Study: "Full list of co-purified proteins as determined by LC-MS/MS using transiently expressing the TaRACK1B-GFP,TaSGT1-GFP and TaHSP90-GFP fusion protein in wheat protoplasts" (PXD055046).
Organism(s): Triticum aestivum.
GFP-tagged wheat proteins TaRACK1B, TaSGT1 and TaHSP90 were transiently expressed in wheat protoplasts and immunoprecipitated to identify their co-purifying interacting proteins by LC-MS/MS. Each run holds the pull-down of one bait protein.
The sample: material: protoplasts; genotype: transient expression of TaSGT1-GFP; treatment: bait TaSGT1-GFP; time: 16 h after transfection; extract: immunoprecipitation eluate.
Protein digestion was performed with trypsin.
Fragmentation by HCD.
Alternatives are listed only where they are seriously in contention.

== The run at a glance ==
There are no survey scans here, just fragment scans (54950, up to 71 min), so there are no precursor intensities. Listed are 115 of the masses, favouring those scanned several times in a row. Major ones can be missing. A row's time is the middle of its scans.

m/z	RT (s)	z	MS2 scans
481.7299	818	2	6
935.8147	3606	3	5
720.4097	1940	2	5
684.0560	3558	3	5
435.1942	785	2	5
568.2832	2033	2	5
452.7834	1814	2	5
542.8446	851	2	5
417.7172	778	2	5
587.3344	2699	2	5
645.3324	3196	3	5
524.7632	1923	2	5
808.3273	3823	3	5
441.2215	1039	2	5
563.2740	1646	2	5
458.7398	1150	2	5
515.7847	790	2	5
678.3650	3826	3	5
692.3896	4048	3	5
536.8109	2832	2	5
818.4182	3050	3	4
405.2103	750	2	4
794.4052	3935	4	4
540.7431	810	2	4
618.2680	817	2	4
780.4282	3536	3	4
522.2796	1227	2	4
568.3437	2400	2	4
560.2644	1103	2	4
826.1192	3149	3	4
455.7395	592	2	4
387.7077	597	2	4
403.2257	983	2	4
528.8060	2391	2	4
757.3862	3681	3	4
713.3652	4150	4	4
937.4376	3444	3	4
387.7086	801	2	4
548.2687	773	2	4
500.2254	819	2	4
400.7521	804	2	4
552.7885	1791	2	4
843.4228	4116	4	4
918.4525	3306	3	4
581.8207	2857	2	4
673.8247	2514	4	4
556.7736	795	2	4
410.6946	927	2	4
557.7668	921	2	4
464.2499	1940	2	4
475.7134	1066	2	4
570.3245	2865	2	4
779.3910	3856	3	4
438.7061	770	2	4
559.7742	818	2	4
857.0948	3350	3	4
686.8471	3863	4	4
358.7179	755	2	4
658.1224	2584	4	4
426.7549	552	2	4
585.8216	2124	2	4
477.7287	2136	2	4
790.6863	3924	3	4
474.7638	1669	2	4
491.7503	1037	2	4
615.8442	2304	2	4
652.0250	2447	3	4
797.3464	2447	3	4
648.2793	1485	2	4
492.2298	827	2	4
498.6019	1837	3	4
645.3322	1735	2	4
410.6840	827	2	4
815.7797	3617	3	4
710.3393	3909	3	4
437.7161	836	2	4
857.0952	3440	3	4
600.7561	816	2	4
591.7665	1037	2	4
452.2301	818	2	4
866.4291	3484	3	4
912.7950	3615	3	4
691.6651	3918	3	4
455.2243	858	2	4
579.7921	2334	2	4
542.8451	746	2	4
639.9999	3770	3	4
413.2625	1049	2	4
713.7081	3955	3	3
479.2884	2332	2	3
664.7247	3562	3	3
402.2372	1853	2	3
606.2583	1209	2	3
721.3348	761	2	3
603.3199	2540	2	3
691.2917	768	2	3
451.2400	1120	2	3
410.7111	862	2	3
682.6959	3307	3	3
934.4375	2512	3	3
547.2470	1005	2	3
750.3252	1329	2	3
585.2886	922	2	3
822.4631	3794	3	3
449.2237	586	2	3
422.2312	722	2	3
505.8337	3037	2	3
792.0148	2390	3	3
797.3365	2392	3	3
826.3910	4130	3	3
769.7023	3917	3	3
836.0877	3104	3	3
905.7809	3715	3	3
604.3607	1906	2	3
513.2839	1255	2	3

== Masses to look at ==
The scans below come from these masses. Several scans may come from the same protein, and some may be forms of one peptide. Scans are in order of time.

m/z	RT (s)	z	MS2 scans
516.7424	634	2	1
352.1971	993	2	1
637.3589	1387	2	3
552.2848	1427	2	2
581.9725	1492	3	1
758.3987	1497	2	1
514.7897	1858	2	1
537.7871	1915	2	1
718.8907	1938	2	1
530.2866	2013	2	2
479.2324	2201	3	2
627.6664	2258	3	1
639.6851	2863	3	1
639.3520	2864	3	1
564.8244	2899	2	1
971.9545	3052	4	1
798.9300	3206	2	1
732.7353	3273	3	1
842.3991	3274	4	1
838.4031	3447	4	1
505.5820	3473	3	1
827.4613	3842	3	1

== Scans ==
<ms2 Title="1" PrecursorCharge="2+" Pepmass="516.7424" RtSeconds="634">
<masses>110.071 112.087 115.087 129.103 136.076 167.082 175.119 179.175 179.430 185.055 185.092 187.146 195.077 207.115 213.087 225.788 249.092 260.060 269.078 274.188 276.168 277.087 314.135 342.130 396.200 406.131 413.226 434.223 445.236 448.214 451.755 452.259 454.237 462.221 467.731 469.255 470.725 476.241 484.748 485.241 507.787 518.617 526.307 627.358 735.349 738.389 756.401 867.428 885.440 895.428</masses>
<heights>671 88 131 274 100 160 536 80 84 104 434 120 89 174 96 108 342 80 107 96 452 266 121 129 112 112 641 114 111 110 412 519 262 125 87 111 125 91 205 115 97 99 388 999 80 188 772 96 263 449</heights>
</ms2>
Ion assignments:
175.12 y1
276.17 y2
413.23 y3
526.31 y4
627.36 y5
756.40 y6
885.44 y7
277.09 b2
406.13 b3
396.20 y3-NH3
738.39 y6-H2O
867.43 y7-H2O
434.22 y7-H2O 2+
213.09 b2-CH4SO
342.13 b3-CH4SO
249.09 a2
110.07 imm H
112.09 imm R-NH3
Suggested sequence: M[Oxidation]EETLHTR
Assignment confidence: 0.99
Protein: a variant or close relative of Clp R domain-containing protein (A0A3B6PLX2)

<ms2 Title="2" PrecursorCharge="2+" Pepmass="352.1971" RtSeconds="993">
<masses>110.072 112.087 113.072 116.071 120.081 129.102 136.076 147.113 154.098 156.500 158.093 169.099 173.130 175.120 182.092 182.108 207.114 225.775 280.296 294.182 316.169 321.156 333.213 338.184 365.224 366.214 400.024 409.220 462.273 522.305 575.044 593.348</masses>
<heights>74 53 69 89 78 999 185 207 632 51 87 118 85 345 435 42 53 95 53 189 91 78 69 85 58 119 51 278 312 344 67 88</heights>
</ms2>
Ion assignments: none
Suggested sequence: no reliable match

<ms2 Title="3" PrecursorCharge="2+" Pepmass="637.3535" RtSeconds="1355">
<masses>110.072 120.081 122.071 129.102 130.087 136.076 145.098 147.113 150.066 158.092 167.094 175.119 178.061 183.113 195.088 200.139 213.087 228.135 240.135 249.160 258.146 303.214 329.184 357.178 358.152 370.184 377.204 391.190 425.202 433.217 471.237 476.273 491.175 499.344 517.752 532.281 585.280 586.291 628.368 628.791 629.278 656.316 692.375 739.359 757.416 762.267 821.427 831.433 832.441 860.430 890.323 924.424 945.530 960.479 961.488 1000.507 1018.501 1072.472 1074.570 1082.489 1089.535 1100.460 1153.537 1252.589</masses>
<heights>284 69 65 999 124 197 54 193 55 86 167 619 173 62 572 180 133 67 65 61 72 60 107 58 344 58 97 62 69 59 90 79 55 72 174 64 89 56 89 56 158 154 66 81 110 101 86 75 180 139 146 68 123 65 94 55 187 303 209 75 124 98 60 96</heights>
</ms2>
Ion assignments:
147.11 y1
377.20 y3
476.27 y4
832.44 y7
945.53 y8
1074.57 y9
200.14 b2
329.18 b3
129.10 y1-H2O
130.09 y1-NH3
258.15 y2-H2O
183.11 b2-NH3
Suggested sequence: AKEIDLQVTEK
Assignment confidence: 0.99
Protein: a variant or close relative of Clp R domain-containing protein (A0A3B6PLX2)

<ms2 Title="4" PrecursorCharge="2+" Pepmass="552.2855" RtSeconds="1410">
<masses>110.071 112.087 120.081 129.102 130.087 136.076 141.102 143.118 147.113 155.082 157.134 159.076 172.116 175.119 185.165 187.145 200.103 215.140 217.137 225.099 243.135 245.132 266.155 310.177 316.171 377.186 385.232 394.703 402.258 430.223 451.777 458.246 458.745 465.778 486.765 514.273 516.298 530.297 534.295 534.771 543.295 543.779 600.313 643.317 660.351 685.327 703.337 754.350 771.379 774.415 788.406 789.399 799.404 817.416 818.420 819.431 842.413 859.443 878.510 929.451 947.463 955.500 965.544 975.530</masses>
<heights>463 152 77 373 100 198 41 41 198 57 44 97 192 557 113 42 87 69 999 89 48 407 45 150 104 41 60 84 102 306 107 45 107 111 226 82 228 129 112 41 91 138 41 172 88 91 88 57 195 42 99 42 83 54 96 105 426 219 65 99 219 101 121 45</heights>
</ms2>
Ion assignments:
175.12 y1
402.26 y3
266.16 y4 2+
660.35 y5
788.41 y6
394.70 y6 2+
859.44 y7
430.22 y7 2+
486.77 y8 2+
245.13 b2
316.17 b3
929.45 b8
385.23 y3-NH3
514.27 y4-NH3
643.32 y5-NH3
771.38 y6-NH3
842.41 y7-NH3
955.50 y8-NH3
217.14 a2
543.78 prec-NH3 2+
200.10 internal-AQ
112.09 imm R-NH3
Suggested sequence: MLAQEEARR
Assignment confidence: 0.99
Protein: Clp R domain-containing protein (A0A3B6PLX2)

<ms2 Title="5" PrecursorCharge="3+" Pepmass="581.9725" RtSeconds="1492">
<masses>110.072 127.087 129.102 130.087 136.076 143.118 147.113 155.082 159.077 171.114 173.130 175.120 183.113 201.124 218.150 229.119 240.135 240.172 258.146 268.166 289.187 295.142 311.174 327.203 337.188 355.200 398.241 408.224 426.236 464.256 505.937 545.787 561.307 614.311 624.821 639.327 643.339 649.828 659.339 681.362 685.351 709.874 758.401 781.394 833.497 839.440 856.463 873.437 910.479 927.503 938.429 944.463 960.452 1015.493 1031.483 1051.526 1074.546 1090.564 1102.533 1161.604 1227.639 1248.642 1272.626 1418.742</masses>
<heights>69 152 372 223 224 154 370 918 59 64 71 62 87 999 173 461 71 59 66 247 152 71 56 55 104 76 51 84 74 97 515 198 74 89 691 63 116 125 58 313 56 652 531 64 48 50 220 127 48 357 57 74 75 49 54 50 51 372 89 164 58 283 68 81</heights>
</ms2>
Ion assignments:
147.11 y1
218.15 y2
289.19 y3
643.34 y6
856.46 y8
927.50 y9
464.26 y9 2+
1090.56 y10
545.79 y10 2+
1161.60 y11
1248.64 y12
624.82 y12 2+
681.36 y13 2+
1418.74 y14
709.87 y14 2+
758.40 y15 2+
505.94 y15 3+
229.12 b2
129.10 y1-H2O
130.09 y1-NH3
839.44 y8-NH3
910.48 y9-NH3
201.12 a2
127.09 internal-PG-CO
143.12 internal-GL-CO
155.08 internal-PG
159.08 internal-SA
171.11 internal-GL
240.14 internal-GLS-H2O
258.15 internal-GLS
268.17 internal-PGL
355.20 internal-PGLS
426.24 internal-PGLSA
136.08 imm Y
Suggested sequence: VEPGLSAYAGRPQEAAK
Assignment confidence: 0.99
Protein: Apyrase (LOC123099094, A0A3B6JRZ2)

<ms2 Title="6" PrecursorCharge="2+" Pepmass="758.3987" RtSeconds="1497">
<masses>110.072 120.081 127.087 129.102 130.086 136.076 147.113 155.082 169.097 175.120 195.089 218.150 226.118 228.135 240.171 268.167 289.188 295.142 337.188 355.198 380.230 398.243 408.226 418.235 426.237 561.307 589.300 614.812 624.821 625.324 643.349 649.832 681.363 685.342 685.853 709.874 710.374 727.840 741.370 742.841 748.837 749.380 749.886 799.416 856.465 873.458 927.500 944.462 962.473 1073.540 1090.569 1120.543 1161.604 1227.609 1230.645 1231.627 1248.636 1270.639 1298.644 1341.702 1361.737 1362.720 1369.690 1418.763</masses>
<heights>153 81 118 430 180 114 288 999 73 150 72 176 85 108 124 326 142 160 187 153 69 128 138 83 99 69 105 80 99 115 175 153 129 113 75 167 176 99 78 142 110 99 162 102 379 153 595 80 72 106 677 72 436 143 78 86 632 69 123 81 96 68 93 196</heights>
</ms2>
Against scan 5, the neutral mass is about 228.11 Da lighter. The peaks in common include that scan's y8, y9, y10, y11, y12, y12 2+, y13 2+ and y14 2+.
Ion assignments:
147.11 y1
218.15 y2
289.19 y3
418.24 y4
643.35 y6
856.47 y8
927.50 y9
1090.57 y10
1161.60 y11
1248.64 y12
624.82 y12 2+
1361.74 y13
681.36 y13 2+
709.87 y14 2+
155.08 b2
268.17 b3
355.20 b4
426.24 b5
589.30 b6
873.46 b9
1227.61 b12
1298.64 b13
649.83 b13 2+
1369.69 b14
685.34 b14 2+
129.10 y1-H2O
130.09 y1-NH3
625.32 y6-H2O
1073.54 y10-NH3
337.19 b4-H2O
408.23 b5-H2O
127.09 a2
240.17 a3
398.24 a5
561.31 a6
1341.70 a14
749.89 prec-NH3 2+
226.12 internal-PQ
136.08 imm Y
710.37 y14 2+ iso1
Suggested sequence: PGLSAYAGRPQEAAK
Assignment confidence: 0.99
Protein: Apyrase (LOC123099094, A0A3B6JRZ2)

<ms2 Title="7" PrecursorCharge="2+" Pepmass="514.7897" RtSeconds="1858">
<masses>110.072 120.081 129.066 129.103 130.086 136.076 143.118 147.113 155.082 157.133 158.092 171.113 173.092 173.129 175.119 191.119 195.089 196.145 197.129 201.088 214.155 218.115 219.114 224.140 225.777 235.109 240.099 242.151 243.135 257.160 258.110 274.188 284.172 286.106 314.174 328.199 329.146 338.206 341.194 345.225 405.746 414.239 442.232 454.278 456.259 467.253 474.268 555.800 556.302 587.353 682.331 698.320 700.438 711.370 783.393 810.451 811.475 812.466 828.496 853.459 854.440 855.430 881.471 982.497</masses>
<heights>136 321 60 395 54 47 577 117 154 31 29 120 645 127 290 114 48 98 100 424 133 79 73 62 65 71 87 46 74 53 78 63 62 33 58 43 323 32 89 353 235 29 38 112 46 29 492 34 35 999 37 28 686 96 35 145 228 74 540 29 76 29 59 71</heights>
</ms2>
Ion assignments:
175.12 y1
274.19 y2
345.23 y3
474.27 y4
587.35 y5
700.44 y6
828.50 y7
201.09 b2
329.15 b3
442.23 b4
158.09 y1-NH3
257.16 y2-NH3
328.20 y3-NH3
456.26 y4-H2O
811.48 y7-NH3
405.75 y7-H2O 2+
173.09 a2
414.24 a4
143.12 internal-AV-CO
171.11 internal-AV
214.16 internal-QI-CO
240.10 internal-EQ-H2O
242.15 internal-QI
243.14 internal-LE
258.11 internal-EQ
314.17 internal-LEA
Suggested sequence: AEQILEAVR
Assignment confidence: 0.99
Protein: Apyrase (LOC123099094, A0A3B6JRZ2)

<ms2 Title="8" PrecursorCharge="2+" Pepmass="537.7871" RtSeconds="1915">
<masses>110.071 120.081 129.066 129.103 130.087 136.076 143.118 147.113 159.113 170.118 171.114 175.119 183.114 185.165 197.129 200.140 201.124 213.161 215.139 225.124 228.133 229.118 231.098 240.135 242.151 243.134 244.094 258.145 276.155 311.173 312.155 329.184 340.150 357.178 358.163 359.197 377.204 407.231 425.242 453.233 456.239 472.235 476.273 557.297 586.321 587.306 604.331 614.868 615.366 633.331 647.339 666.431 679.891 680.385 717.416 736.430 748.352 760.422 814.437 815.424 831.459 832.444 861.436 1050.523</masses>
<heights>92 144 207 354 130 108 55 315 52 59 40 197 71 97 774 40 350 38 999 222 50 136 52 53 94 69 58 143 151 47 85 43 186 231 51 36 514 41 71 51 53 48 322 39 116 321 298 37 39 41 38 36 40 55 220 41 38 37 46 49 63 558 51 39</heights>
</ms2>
Relative to scan 3, the neutral mass is about 199.13 Da lighter. The peaks in common include scan 3's y1, y3, y4 and y7.
Ion assignments:
147.11 y1
276.16 y2
377.20 y3
476.27 y4
604.33 y5
717.42 y6
832.44 y7
243.13 b2
358.16 b3
129.10 y1-H2O
130.09 y1-NH3
258.15 y2-H2O
359.20 y3-H2O
586.32 y5-H2O
587.31 y5-NH3
814.44 y7-H2O
815.42 y7-NH3
225.12 b2-H2O
340.15 b3-H2O
453.23 b4-H2O
215.14 a2
183.11 internal-VT-H2O
200.14 internal-QV-CO
201.12 internal-VT
228.13 internal-QV
229.12 internal-ID
231.10 internal-TE
242.15 internal-LQ
311.17 internal-QVT-H2O
329.18 internal-QVT
357.18 internal-DLQ
Suggested sequence: EIDLQVTEK
Assignment confidence: 0.99
Protein: a variant or close relative of Clp R domain-containing protein (A0A3B6PLX2)

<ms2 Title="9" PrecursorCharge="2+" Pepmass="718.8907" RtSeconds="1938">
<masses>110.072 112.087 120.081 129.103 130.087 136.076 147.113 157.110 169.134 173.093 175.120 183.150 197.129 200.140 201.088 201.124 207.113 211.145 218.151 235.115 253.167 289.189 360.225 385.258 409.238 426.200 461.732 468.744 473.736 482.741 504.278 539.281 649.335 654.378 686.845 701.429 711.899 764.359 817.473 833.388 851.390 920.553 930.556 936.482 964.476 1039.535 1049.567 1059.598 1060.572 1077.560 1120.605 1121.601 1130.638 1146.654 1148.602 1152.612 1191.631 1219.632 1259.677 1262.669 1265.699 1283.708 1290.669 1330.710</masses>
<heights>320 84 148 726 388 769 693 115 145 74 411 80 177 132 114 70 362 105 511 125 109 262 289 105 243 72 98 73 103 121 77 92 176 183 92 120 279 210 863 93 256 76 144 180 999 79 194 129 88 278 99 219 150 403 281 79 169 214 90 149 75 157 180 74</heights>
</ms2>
Ion assignments:
147.11 y1
218.15 y2
289.19 y3
360.23 y4
649.34 b5
764.36 b6
851.39 b7
426.20 b7 2+
964.48 b8
482.74 b8 2+
1077.56 b9
539.28 b9 2+
1148.60 b10
1219.63 b11
1290.67 b12
129.10 y1-H2O
130.09 y1-NH3
200.14 y2-H2O
201.12 y2-NH3
253.17 b2-NH3
833.39 b7-H2O
473.74 b8-H2O 2+
936.48 a8
1049.57 a9
1120.61 a10
1262.67 a12
112.09 imm R-NH3
136.08 imm Y
Suggested sequence: LRYTDDSLIAAAK
Assignment confidence: 0.99
Protein: a variant or close relative of Clp R domain-containing protein (A0A3B6PLX2)
Probable co-eluting peptide: AYQSATTTAEAELPPTHPIR [z=3] - y1 175.12, y3 385.26, y7 817.47, y8 930.56, y9 1059.60, y10 1130.64, y11 1259.68, y12 1330.71

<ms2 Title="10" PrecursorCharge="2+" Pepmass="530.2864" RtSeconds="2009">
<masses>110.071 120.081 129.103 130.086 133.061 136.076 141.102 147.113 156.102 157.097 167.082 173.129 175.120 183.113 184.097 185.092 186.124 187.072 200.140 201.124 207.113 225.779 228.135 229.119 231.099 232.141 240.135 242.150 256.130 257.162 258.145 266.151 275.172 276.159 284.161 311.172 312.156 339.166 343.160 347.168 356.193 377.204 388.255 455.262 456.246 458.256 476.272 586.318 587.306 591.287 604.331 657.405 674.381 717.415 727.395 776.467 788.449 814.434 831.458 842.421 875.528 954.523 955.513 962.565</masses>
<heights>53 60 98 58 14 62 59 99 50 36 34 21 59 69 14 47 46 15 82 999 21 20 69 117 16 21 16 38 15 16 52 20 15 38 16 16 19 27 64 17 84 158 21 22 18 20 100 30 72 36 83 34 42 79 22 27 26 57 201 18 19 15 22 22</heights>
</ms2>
Ion assignments:
147.11 y1
276.16 y2
377.20 y3
476.27 y4
604.33 y5
717.42 y6
831.46 y7
229.12 b2
343.16 b3
456.25 b4
129.10 y1-H2O
130.09 y1-NH3
258.15 y2-H2O
586.32 y5-H2O
587.31 y5-NH3
814.43 y7-NH3
201.12 a2
200.14 internal-IN-CO
228.14 internal-IN
231.10 internal-TE
242.15 internal-LQ
356.19 internal-NLQ
455.26 internal-NLQV
Suggested sequence: DINLQVTEK
Assignment confidence: 0.99
Protein: a variant or close relative of Clp R domain-containing protein (A0A3B6PLX2)

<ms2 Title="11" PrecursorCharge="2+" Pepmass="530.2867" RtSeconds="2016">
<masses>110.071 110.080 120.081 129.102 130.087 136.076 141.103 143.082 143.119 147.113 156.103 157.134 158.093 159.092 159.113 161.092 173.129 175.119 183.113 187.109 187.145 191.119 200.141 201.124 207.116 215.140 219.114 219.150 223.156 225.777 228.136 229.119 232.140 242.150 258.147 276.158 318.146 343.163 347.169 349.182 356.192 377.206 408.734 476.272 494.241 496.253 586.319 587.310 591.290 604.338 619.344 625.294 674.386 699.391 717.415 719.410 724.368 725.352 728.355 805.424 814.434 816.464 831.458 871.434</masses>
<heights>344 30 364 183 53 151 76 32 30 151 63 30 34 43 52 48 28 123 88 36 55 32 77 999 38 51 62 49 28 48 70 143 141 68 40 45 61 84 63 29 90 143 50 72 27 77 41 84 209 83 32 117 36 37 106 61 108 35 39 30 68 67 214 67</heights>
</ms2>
Same precursor as scan 10 and at about the same time. Shared peaks include scan 10's b3, y1, y2, y3, y4, y5, y6 and y7.
Ion assignments:
147.11 y1
276.16 y2
377.21 y3
476.27 y4
604.34 y5
717.42 y6
831.46 y7
229.12 b2
343.16 b3
129.10 y1-H2O
130.09 y1-NH3
258.15 y2-H2O
586.32 y5-H2O
587.31 y5-NH3
814.43 y7-NH3
201.12 a2
356.19 internal-NLQ
Suggested sequence: DINLQVTEK
Assignment confidence: 0.99
Protein: a variant or close relative of Clp R domain-containing protein (A0A3B6PLX2)

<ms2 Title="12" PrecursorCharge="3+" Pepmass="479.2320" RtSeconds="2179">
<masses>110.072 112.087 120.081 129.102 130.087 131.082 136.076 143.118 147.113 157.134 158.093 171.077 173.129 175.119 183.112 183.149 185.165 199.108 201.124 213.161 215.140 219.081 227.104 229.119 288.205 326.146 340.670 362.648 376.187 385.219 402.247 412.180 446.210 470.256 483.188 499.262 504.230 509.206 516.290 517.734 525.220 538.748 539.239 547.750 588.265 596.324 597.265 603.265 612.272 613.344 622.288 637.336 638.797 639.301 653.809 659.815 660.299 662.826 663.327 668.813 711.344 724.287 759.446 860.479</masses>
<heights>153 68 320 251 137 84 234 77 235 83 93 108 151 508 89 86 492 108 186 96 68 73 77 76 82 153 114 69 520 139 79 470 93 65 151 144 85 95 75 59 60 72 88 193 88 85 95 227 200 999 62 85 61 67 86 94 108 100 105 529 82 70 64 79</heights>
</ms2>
Ion assignments:
175.12 y1
288.21 y2
402.25 y3
516.29 y4
613.34 y5
504.23 y9 2+
547.75 y10 2+
612.27 y11 2+
668.81 y12 2+
446.21 y12 3+
213.16 b2
158.09 y1-NH3
385.22 y3-NH3
499.26 y4-NH3
538.75 y10-H2O 2+
539.24 y10-NH3 2+
603.27 y11-H2O 2+
659.82 y12-H2O 2+
660.30 y12-NH3 2+
185.17 a2
173.13 internal-SL-CO
183.11 internal-SL-H2O
201.12 internal-SL
326.15 internal-PNN
112.09 imm R-NH3
Suggested sequence: VLESLGADPNNIR with a calcium ion in place of two protons (+37.947 Da); the site is not settled
Assignment confidence: 0.90
Protein: Clp R domain-containing protein (A0A3B6PLX2)

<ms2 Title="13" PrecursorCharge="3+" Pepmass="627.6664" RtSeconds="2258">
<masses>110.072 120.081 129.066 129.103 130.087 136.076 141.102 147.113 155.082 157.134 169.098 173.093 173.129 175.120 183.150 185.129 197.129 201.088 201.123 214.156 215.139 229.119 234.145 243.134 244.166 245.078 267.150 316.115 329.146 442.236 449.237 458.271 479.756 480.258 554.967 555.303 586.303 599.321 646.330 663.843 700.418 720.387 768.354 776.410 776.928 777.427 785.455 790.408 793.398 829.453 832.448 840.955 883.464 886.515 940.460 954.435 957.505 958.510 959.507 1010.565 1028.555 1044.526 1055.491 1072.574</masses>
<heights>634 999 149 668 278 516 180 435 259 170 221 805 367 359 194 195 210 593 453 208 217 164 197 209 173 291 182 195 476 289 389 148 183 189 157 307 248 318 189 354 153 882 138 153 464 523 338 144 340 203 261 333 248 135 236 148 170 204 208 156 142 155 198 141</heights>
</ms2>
Compared with scan 7, the neutral mass is about 852.41 Da heavier. Shared peaks include that scan's b2, b3 and b4.
Ion assignments:
147.11 y1
234.15 y2
449.24 y4
599.32 y11 2+
663.84 y12 2+
720.39 y13 2+
776.93 y14 2+
840.96 y15 2+
201.09 b2
329.15 b3
442.24 b4
1010.57 b9
129.10 y1-H2O
130.09 y1-NH3
832.45 y15-NH3 2+
173.09 a2
110.07 imm H
777.43 y14 2+ iso1
Suggested sequence: AEQILEAVRDAVHSQSK
Assignment confidence: 0.99
Protein: Apyrase (LOC123099094, A0A3B6JRZ2)

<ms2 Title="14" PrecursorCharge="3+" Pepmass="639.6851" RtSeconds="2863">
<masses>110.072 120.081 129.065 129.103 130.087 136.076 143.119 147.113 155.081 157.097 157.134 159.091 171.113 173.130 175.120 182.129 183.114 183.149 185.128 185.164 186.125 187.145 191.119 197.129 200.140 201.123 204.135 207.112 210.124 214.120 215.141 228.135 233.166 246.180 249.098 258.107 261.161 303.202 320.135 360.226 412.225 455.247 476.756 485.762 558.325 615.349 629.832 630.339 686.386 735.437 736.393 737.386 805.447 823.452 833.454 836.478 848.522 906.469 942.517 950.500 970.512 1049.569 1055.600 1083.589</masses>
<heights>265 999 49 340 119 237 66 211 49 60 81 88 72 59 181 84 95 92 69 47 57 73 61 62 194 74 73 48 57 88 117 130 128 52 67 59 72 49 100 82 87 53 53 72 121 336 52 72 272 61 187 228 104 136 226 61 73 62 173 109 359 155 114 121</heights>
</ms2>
Ion assignments:
147.11 y1
204.14 y2
303.20 y3
360.23 y4
558.33 y6
615.35 y7
686.39 y8
833.45 y9
823.45 b8
412.23 b8 2+
970.51 b9
485.76 b9 2+
1083.59 b10
129.10 y1-H2O
130.09 y1-NH3
186.13 y2-H2O
476.76 b9-H2O 2+
157.10 a2
942.52 a9
1055.60 a10
129.07 internal-AG
155.08 internal-GP
157.13 internal-IA-CO
185.13 internal-IA
214.12 internal-GVG
233.17 internal-FI-CO
261.16 internal-FI
120.08 imm F
Suggested sequence: SPNRPIASFIFAGPTGVGK with an M+1 precursor
Assignment confidence: 0.99
Protein: a variant or close relative of Clp R domain-containing protein (A0A3B6PLX2)

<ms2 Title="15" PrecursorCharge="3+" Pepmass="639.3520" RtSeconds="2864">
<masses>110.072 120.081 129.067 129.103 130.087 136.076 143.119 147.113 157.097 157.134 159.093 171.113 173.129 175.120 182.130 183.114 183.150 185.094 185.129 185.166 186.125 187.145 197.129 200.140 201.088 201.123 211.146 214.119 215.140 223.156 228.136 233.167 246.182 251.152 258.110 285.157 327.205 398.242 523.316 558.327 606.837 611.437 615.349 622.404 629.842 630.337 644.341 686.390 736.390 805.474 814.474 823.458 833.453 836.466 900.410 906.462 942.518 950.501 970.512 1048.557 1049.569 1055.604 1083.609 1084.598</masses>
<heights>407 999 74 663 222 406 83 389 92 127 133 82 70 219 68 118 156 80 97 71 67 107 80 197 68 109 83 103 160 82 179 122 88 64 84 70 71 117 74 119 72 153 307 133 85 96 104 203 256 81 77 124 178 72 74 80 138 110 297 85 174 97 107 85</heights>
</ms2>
Ion assignments:
147.11 y1
558.33 y6
615.35 y7
686.39 y8
833.45 y9
185.09 b2
823.46 b8
970.51 b9
1083.61 b10
129.10 y1-H2O
130.09 y1-NH3
186.13 y2-H2O
606.84 b11-H2O 2+
157.10 a2
942.52 a9
1055.60 a10
214.12 internal-GVG
120.08 imm F
Suggested sequence: SPNRPIASFIFAGPTGVGK
Assignment confidence: 0.90
Protein: a variant or close relative of Clp R domain-containing protein (A0A3B6PLX2)

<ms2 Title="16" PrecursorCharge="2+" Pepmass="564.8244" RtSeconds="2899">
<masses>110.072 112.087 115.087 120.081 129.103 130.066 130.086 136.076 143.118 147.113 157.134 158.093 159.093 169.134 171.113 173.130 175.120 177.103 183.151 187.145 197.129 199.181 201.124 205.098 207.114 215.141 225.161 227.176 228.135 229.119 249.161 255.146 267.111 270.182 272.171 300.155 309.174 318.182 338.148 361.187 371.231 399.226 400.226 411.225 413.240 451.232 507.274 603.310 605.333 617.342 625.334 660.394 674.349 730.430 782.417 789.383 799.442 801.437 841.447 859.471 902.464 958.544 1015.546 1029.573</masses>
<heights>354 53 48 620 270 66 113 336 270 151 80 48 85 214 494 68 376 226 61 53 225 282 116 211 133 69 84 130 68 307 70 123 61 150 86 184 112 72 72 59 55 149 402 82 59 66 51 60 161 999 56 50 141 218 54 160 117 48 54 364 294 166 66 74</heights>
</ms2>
Ion assignments:
175.12 y1
272.17 y2
617.34 y5
309.17 y5 2+
730.43 y6
859.47 y7
958.54 y8
1029.57 y9
171.11 b2
270.18 b3
399.23 b4
158.09 y1-NH3
255.15 y2-NH3
143.12 a2
371.23 a4
201.12 internal-VE-CO
229.12 internal-VE
300.16 internal-AVE
413.24 internal-AVEI
112.09 imm R-NH3
120.08 imm F
Suggested sequence: VAVEIPFTPR
Assignment confidence: 0.99
Protein: Clp R domain-containing protein (A0A3B6PLX2)

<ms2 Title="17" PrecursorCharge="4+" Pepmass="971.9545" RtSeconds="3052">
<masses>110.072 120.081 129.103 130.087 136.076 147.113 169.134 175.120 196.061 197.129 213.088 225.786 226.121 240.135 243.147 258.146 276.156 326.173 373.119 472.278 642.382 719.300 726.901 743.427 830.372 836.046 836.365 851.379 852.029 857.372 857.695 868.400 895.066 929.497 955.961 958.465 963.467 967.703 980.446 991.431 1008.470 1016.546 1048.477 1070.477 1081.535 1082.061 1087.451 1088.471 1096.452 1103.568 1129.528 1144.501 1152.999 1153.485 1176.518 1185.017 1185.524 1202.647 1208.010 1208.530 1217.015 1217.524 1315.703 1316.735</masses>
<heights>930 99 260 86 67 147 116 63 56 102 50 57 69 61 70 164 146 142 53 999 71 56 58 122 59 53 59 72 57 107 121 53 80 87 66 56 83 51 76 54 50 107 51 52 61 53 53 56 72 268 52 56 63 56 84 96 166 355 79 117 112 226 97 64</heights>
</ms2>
Ion assignments:
147.11 y1
276.16 y2
472.28 y4
642.38 y6
743.43 y7
929.50 y8
1016.55 y9
1103.57 y10
1202.65 y11
1315.70 y12
726.90 y13 2+
1081.54 y19 2+
719.30 b6
1096.45 b20 2+
1153.00 b21 2+
1217.02 b22 2+
857.37 b23 3+
895.07 b24 3+
129.10 y1-H2O
130.09 y1-NH3
258.15 y2-H2O
213.09 b2-CH4SO
373.12 b3-H2O
1087.45 b20-H2O 2+
1208.01 b22-H2O 2+
955.96 prec-CH4SO 4+
967.70 prec-NH3 4+
169.13 internal-PV-CO
197.13 internal-PV
243.15 internal-NK
326.17 internal-PVE
110.07 imm H
1217.52 b22 2+ iso1
Suggested sequence: EM[Oxidation]NKAETESGETGPM[Oxidation]VHESDIQHIVSSWTGIPVEK
Assignment confidence: 0.90
Protein: a variant or close relative of Clp R domain-containing protein (A0A3B6PLX2)

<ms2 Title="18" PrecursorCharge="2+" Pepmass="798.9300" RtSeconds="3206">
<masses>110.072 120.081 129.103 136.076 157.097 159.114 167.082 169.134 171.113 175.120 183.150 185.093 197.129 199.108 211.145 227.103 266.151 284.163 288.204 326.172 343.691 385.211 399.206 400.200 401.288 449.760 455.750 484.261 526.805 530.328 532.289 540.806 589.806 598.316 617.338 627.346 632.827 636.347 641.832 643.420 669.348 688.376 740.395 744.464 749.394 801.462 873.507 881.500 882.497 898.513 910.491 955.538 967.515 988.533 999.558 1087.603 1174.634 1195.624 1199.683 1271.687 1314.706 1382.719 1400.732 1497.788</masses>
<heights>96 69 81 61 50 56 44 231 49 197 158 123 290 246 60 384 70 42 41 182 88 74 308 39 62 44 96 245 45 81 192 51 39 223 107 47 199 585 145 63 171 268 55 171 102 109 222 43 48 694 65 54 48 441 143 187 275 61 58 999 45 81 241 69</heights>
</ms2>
Ion assignments:
175.12 y1
288.20 y2
401.29 y3
530.33 y4
643.42 y5
744.46 y6
873.51 y7
988.53 y8
1087.60 y9
1174.63 y10
1271.69 y11
636.35 y11 2+
1400.73 y12
1497.79 y13
749.39 y13 2+
197.13 b2
326.17 b3
627.35 y11-H2O 2+
1382.72 y12-H2O
740.40 y13-H2O 2+
169.13 a2
157.10 internal-PS-CO
167.08 internal-PS-H2O
185.09 internal-PS
199.11 internal-PE-CO
227.10 internal-PE
266.15 internal-PSV-H2O
284.16 internal-PSV
Suggested sequence: VPEPSVDETIEILR
Assignment confidence: 0.99
Protein: a variant or close relative of Clp R domain-containing protein (A0A3B6PLX2)
Probable co-eluting peptide: RLFDHQLGLDSLTPIASIQNR [z=3] - b4 532.29, y5 617.34, b5 669.35, y6 688.38, y7 801.46, y8 898.51, b7 910.49, b8 967.52, y9 999.56, b10 1195.62, y11 1199.68, y12 1314.71

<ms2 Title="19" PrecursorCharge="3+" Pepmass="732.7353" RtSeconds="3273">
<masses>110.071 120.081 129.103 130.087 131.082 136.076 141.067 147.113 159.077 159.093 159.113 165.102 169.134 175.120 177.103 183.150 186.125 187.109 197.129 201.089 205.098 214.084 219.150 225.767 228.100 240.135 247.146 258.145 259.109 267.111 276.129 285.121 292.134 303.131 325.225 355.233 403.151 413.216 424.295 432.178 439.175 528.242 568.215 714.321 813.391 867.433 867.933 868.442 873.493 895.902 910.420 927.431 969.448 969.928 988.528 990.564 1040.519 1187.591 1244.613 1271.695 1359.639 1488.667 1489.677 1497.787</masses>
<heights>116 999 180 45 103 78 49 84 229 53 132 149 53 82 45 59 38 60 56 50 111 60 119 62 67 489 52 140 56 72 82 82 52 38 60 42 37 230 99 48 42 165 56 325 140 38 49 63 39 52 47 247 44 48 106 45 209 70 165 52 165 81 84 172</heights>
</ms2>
Relative to scan 18, this peptide measures about 599.34 Da heavier. Shared peaks include scan 18's y1, y7, y8, y11 and y13.
Ion assignments:
175.12 y1
873.49 y7
988.53 y8
1271.70 y11
1497.79 y13
276.13 b2
259.11 b2-NH3
325.23 internal-PVK
424.30 internal-PVKV
120.08 imm F
Suggested sequence: FQPVKVPEPSVDETIEILR
Assignment confidence: 0.90
Protein: a variant or close relative of Clp R domain-containing protein (A0A3B6PLX2)

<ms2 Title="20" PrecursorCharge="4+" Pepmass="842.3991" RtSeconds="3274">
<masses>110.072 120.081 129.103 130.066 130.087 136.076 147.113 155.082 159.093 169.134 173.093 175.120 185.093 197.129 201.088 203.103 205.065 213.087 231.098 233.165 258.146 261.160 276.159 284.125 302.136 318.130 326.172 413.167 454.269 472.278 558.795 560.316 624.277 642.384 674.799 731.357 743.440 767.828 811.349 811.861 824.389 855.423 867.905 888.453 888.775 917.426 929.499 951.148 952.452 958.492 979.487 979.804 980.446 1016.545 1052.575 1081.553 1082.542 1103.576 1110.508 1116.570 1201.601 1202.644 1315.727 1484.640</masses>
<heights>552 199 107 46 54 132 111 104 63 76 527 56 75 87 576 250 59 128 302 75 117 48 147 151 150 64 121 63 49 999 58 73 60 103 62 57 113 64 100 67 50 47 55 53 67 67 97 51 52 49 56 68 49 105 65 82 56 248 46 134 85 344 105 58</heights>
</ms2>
Compared with scan 17, this peptide measures about 518.22 Da lighter. The peaks in common include that scan's y4, y6, y7, y9, y10, y11, y12 and y19 2+.
Ion assignments:
147.11 y1
276.16 y2
472.28 y4
642.38 y6
743.44 y7
1016.55 y9
1103.58 y10
1202.64 y11
1315.73 y12
1081.55 y19 2+
888.45 y24 3+
979.49 y27 3+
201.09 b2
302.14 b3
129.10 y1-H2O
130.09 y1-NH3
258.15 y2-H2O
130.07 y2-NH3 2+
454.27 y4-H2O
284.13 b3-H2O
413.17 b4-H2O
173.09 a2
155.08 internal-GP
169.13 internal-PV-CO
197.13 internal-PV
203.10 internal-ET-CO
213.09 internal-ET-H2O
231.10 internal-ET
318.13 internal-TES
326.17 internal-PVE
110.07 imm H
159.09 imm W
Suggested sequence: AETESGETGPM[Oxidation]VHESDIQHIVSSWTGIPVEK
Assignment confidence: 0.99
Protein: a variant or close relative of Clp R domain-containing protein (A0A3B6PLX2)

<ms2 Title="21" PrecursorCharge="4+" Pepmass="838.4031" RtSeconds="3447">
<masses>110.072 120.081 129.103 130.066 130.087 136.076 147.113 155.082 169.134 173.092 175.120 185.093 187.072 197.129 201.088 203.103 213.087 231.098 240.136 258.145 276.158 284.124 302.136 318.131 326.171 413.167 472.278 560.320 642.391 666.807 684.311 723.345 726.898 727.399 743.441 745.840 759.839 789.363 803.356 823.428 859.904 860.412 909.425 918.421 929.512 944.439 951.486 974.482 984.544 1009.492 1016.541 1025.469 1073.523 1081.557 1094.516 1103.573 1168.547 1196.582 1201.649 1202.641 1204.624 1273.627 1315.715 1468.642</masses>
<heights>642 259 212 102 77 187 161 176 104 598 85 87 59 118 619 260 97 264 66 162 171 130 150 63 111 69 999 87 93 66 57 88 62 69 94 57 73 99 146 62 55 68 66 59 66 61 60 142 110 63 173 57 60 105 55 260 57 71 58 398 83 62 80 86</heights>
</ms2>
Relative to scan 20, this peptide measures about 15.98 Da lighter. Recurring here: that scan's y4, y6, y7, y9, y10, y11, y12 and y19 2+.
Ion assignments:
147.11 y1
276.16 y2
472.28 y4
642.39 y6
743.44 y7
929.51 y8
1016.54 y9
1103.57 y10
1202.64 y11
1315.72 y12
726.90 y13 2+
1081.56 y19 2+
1196.58 y21 2+
1273.63 y23 2+
201.09 b2
302.14 b3
129.10 y1-H2O
130.09 y1-NH3
258.15 y2-H2O
130.07 y2-NH3 2+
284.12 b3-H2O
413.17 b4-H2O
173.09 a2
155.08 internal-GP
169.13 internal-PV-CO
187.07 internal-GE
197.13 internal-PV
203.10 internal-ET-CO
213.09 internal-ET-H2O
231.10 internal-ET
318.13 internal-TES
326.17 internal-PVE
110.07 imm H
727.40 y13 2+ iso1
Suggested sequence: AETESGETGPMVHESDIQHIVSSWTGIPVEK
Assignment confidence: 0.99
Protein: a variant or close relative of Clp R domain-containing protein (A0A3B6PLX2)

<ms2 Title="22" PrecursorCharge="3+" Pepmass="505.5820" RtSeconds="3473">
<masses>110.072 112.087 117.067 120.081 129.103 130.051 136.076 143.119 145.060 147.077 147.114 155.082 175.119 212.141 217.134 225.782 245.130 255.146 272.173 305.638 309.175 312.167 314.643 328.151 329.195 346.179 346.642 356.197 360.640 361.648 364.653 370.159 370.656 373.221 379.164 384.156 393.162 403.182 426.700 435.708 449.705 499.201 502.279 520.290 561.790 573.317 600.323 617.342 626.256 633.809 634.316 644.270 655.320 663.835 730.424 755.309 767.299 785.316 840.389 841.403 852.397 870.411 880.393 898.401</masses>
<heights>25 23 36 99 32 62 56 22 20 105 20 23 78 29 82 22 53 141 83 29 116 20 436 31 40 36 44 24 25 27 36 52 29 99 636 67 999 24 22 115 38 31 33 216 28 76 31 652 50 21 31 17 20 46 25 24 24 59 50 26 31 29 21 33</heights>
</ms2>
Compared with scan 16, the neutral mass is about 386.09 Da heavier. Shared peaks include scan 16's y1, y2, y5, y5 2+ and y6. Shifted by that mass: scan 16's b4 to 785.32 (b8 here).
Ion assignments:
175.12 y1
272.17 y2
373.22 y3
520.29 y4
617.34 y5
309.18 y5 2+
730.42 y6
145.06 b2
785.32 b8
898.40 b9
255.15 y2-NH3
356.20 y3-NH3
502.28 y4-H2O
767.30 b8-H2O
880.39 b9-H2O
117.07 a2
870.41 a9
346.18 internal-PFT
112.09 imm R-NH3
120.08 imm F
Suggested sequence: GSGFVAVEIPFTPR with a calcium ion in place of two protons (+37.947 Da) (unlocalised)
Assignment confidence: 0.90
Protein: Clp R domain-containing protein (A0A3B6PLX2)

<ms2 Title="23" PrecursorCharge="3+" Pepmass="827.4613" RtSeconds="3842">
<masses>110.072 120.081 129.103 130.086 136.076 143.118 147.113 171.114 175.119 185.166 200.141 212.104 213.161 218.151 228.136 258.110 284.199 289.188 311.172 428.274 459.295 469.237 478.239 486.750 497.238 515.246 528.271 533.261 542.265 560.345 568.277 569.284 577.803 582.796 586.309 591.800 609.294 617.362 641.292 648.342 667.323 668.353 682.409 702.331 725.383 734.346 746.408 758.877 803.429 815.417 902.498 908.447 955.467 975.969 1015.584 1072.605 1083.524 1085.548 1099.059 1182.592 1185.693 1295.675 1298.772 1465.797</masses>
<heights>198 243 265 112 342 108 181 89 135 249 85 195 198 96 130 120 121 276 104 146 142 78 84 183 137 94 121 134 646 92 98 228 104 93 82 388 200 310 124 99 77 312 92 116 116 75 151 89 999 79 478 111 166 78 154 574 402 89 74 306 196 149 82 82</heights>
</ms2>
Ion assignments:
147.11 y1
218.15 y2
289.19 y3
459.30 y5
560.35 y6
617.36 y7
746.41 y8
803.43 y9
902.50 y10
1015.58 y11
1072.61 y12
1185.69 y13
1298.77 y14
171.11 b2
569.28 b5
668.35 b6
725.38 b7
955.47 b9
478.24 b9 2+
1083.52 b10
542.27 b10 2+
1182.59 b11
591.80 b11 2+
1295.68 b12
648.34 b12 2+
1465.80 b14
129.10 y1-H2O
130.09 y1-NH3
200.14 y2-H2O
469.24 b9-H2O 2+
533.26 b10-H2O 2+
582.80 b11-H2O 2+
143.12 a2
185.17 internal-VL-CO
213.16 internal-VL
228.14 internal-QV
258.11 internal-EQ
284.20 internal-LLG
110.07 imm H
120.08 imm F
Suggested sequence: LGHNFVGTEQVLLGLVGEGTGIAAK
Assignment confidence: 0.90
Protein: a variant or close relative of Clp R domain-containing protein (A0A3B6PLX2)

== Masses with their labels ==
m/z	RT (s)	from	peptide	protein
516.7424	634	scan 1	M[Oxidation]EETLHTR	a variant or close relative of Clp R domain-containing protein (A0A3B6PLX2)
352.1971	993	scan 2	not assigned	-
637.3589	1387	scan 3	AKEIDLQVTEK	a variant or close relative of Clp R domain-containing protein (A0A3B6PLX2)
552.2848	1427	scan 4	MLAQEEARR	Clp R domain-containing protein (A0A3B6PLX2)
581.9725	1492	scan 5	VEPGLSAYAGRPQEAAK	Apyrase (A0A3B6JRZ2)
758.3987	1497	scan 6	PGLSAYAGRPQEAAK	Apyrase (A0A3B6JRZ2)
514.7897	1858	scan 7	AEQILEAVR	Apyrase (A0A3B6JRZ2)
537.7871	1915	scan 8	EIDLQVTEK	a variant or close relative of Clp R domain-containing protein (A0A3B6PLX2)
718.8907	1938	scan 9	LRYTDDSLIAAAK	a variant or close relative of Clp R domain-containing protein (A0A3B6PLX2)
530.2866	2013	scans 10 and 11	DINLQVTEK	a variant or close relative of Clp R domain-containing protein (A0A3B6PLX2)
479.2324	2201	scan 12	VLESLGADPNNIR, carrying a calcium ion in place of two protons (+37.947 Da) at an undetermined site	Clp R domain-containing protein (A0A3B6PLX2)
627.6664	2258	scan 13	AEQILEAVRDAVHSQSK	Apyrase (A0A3B6JRZ2)
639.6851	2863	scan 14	SPNRPIASFIFAGPTGVGK with an M+1 precursor	a variant or close relative of Clp R domain-containing protein (A0A3B6PLX2)
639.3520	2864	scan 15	SPNRPIASFIFAGPTGVGK	a variant or close relative of Clp R domain-containing protein (A0A3B6PLX2)
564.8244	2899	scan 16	VAVEIPFTPR	Clp R domain-containing protein (A0A3B6PLX2)
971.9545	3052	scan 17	EM[Oxidation]NKAETESGETGPM[Oxidation]VHESDIQHIVSSWTGIPVEK	a variant or close relative of Clp R domain-containing protein (A0A3B6PLX2)
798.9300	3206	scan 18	VPEPSVDETIEILR	a variant or close relative of Clp R domain-containing protein (A0A3B6PLX2)
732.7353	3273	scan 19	FQPVKVPEPSVDETIEILR	a variant or close relative of Clp R domain-containing protein (A0A3B6PLX2)
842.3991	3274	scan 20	AETESGETGPM[Oxidation]VHESDIQHIVSSWTGIPVEK	a variant or close relative of Clp R domain-containing protein (A0A3B6PLX2)
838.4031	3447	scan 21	AETESGETGPMVHESDIQHIVSSWTGIPVEK	a variant or close relative of Clp R domain-containing protein (A0A3B6PLX2)
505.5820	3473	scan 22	GSGFVAVEIPFTPR with a calcium ion in place of two protons (+37.947 Da) (unlocalised)	Clp R domain-containing protein (A0A3B6PLX2)
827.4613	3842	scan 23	LGHNFVGTEQVLLGLVGEGTGIAAK	a variant or close relative of Clp R domain-containing protein (A0A3B6PLX2)

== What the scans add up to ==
- Scans 1, 3, 4, 8, 9, 10, 11, 12, 14, 15, 16, 17, 18, 19, 20, 21, 22 and 23: 15 peptides of Clp R domain-containing protein (A0A3B6PLX2) or of its close relatives.
- Scans 5, 6, 7 and 13: 4 peptides of Apyrase (LOC123099094, A0A3B6JRZ2). These scans cover residues 94-110 and 149-165 of its 463 residues.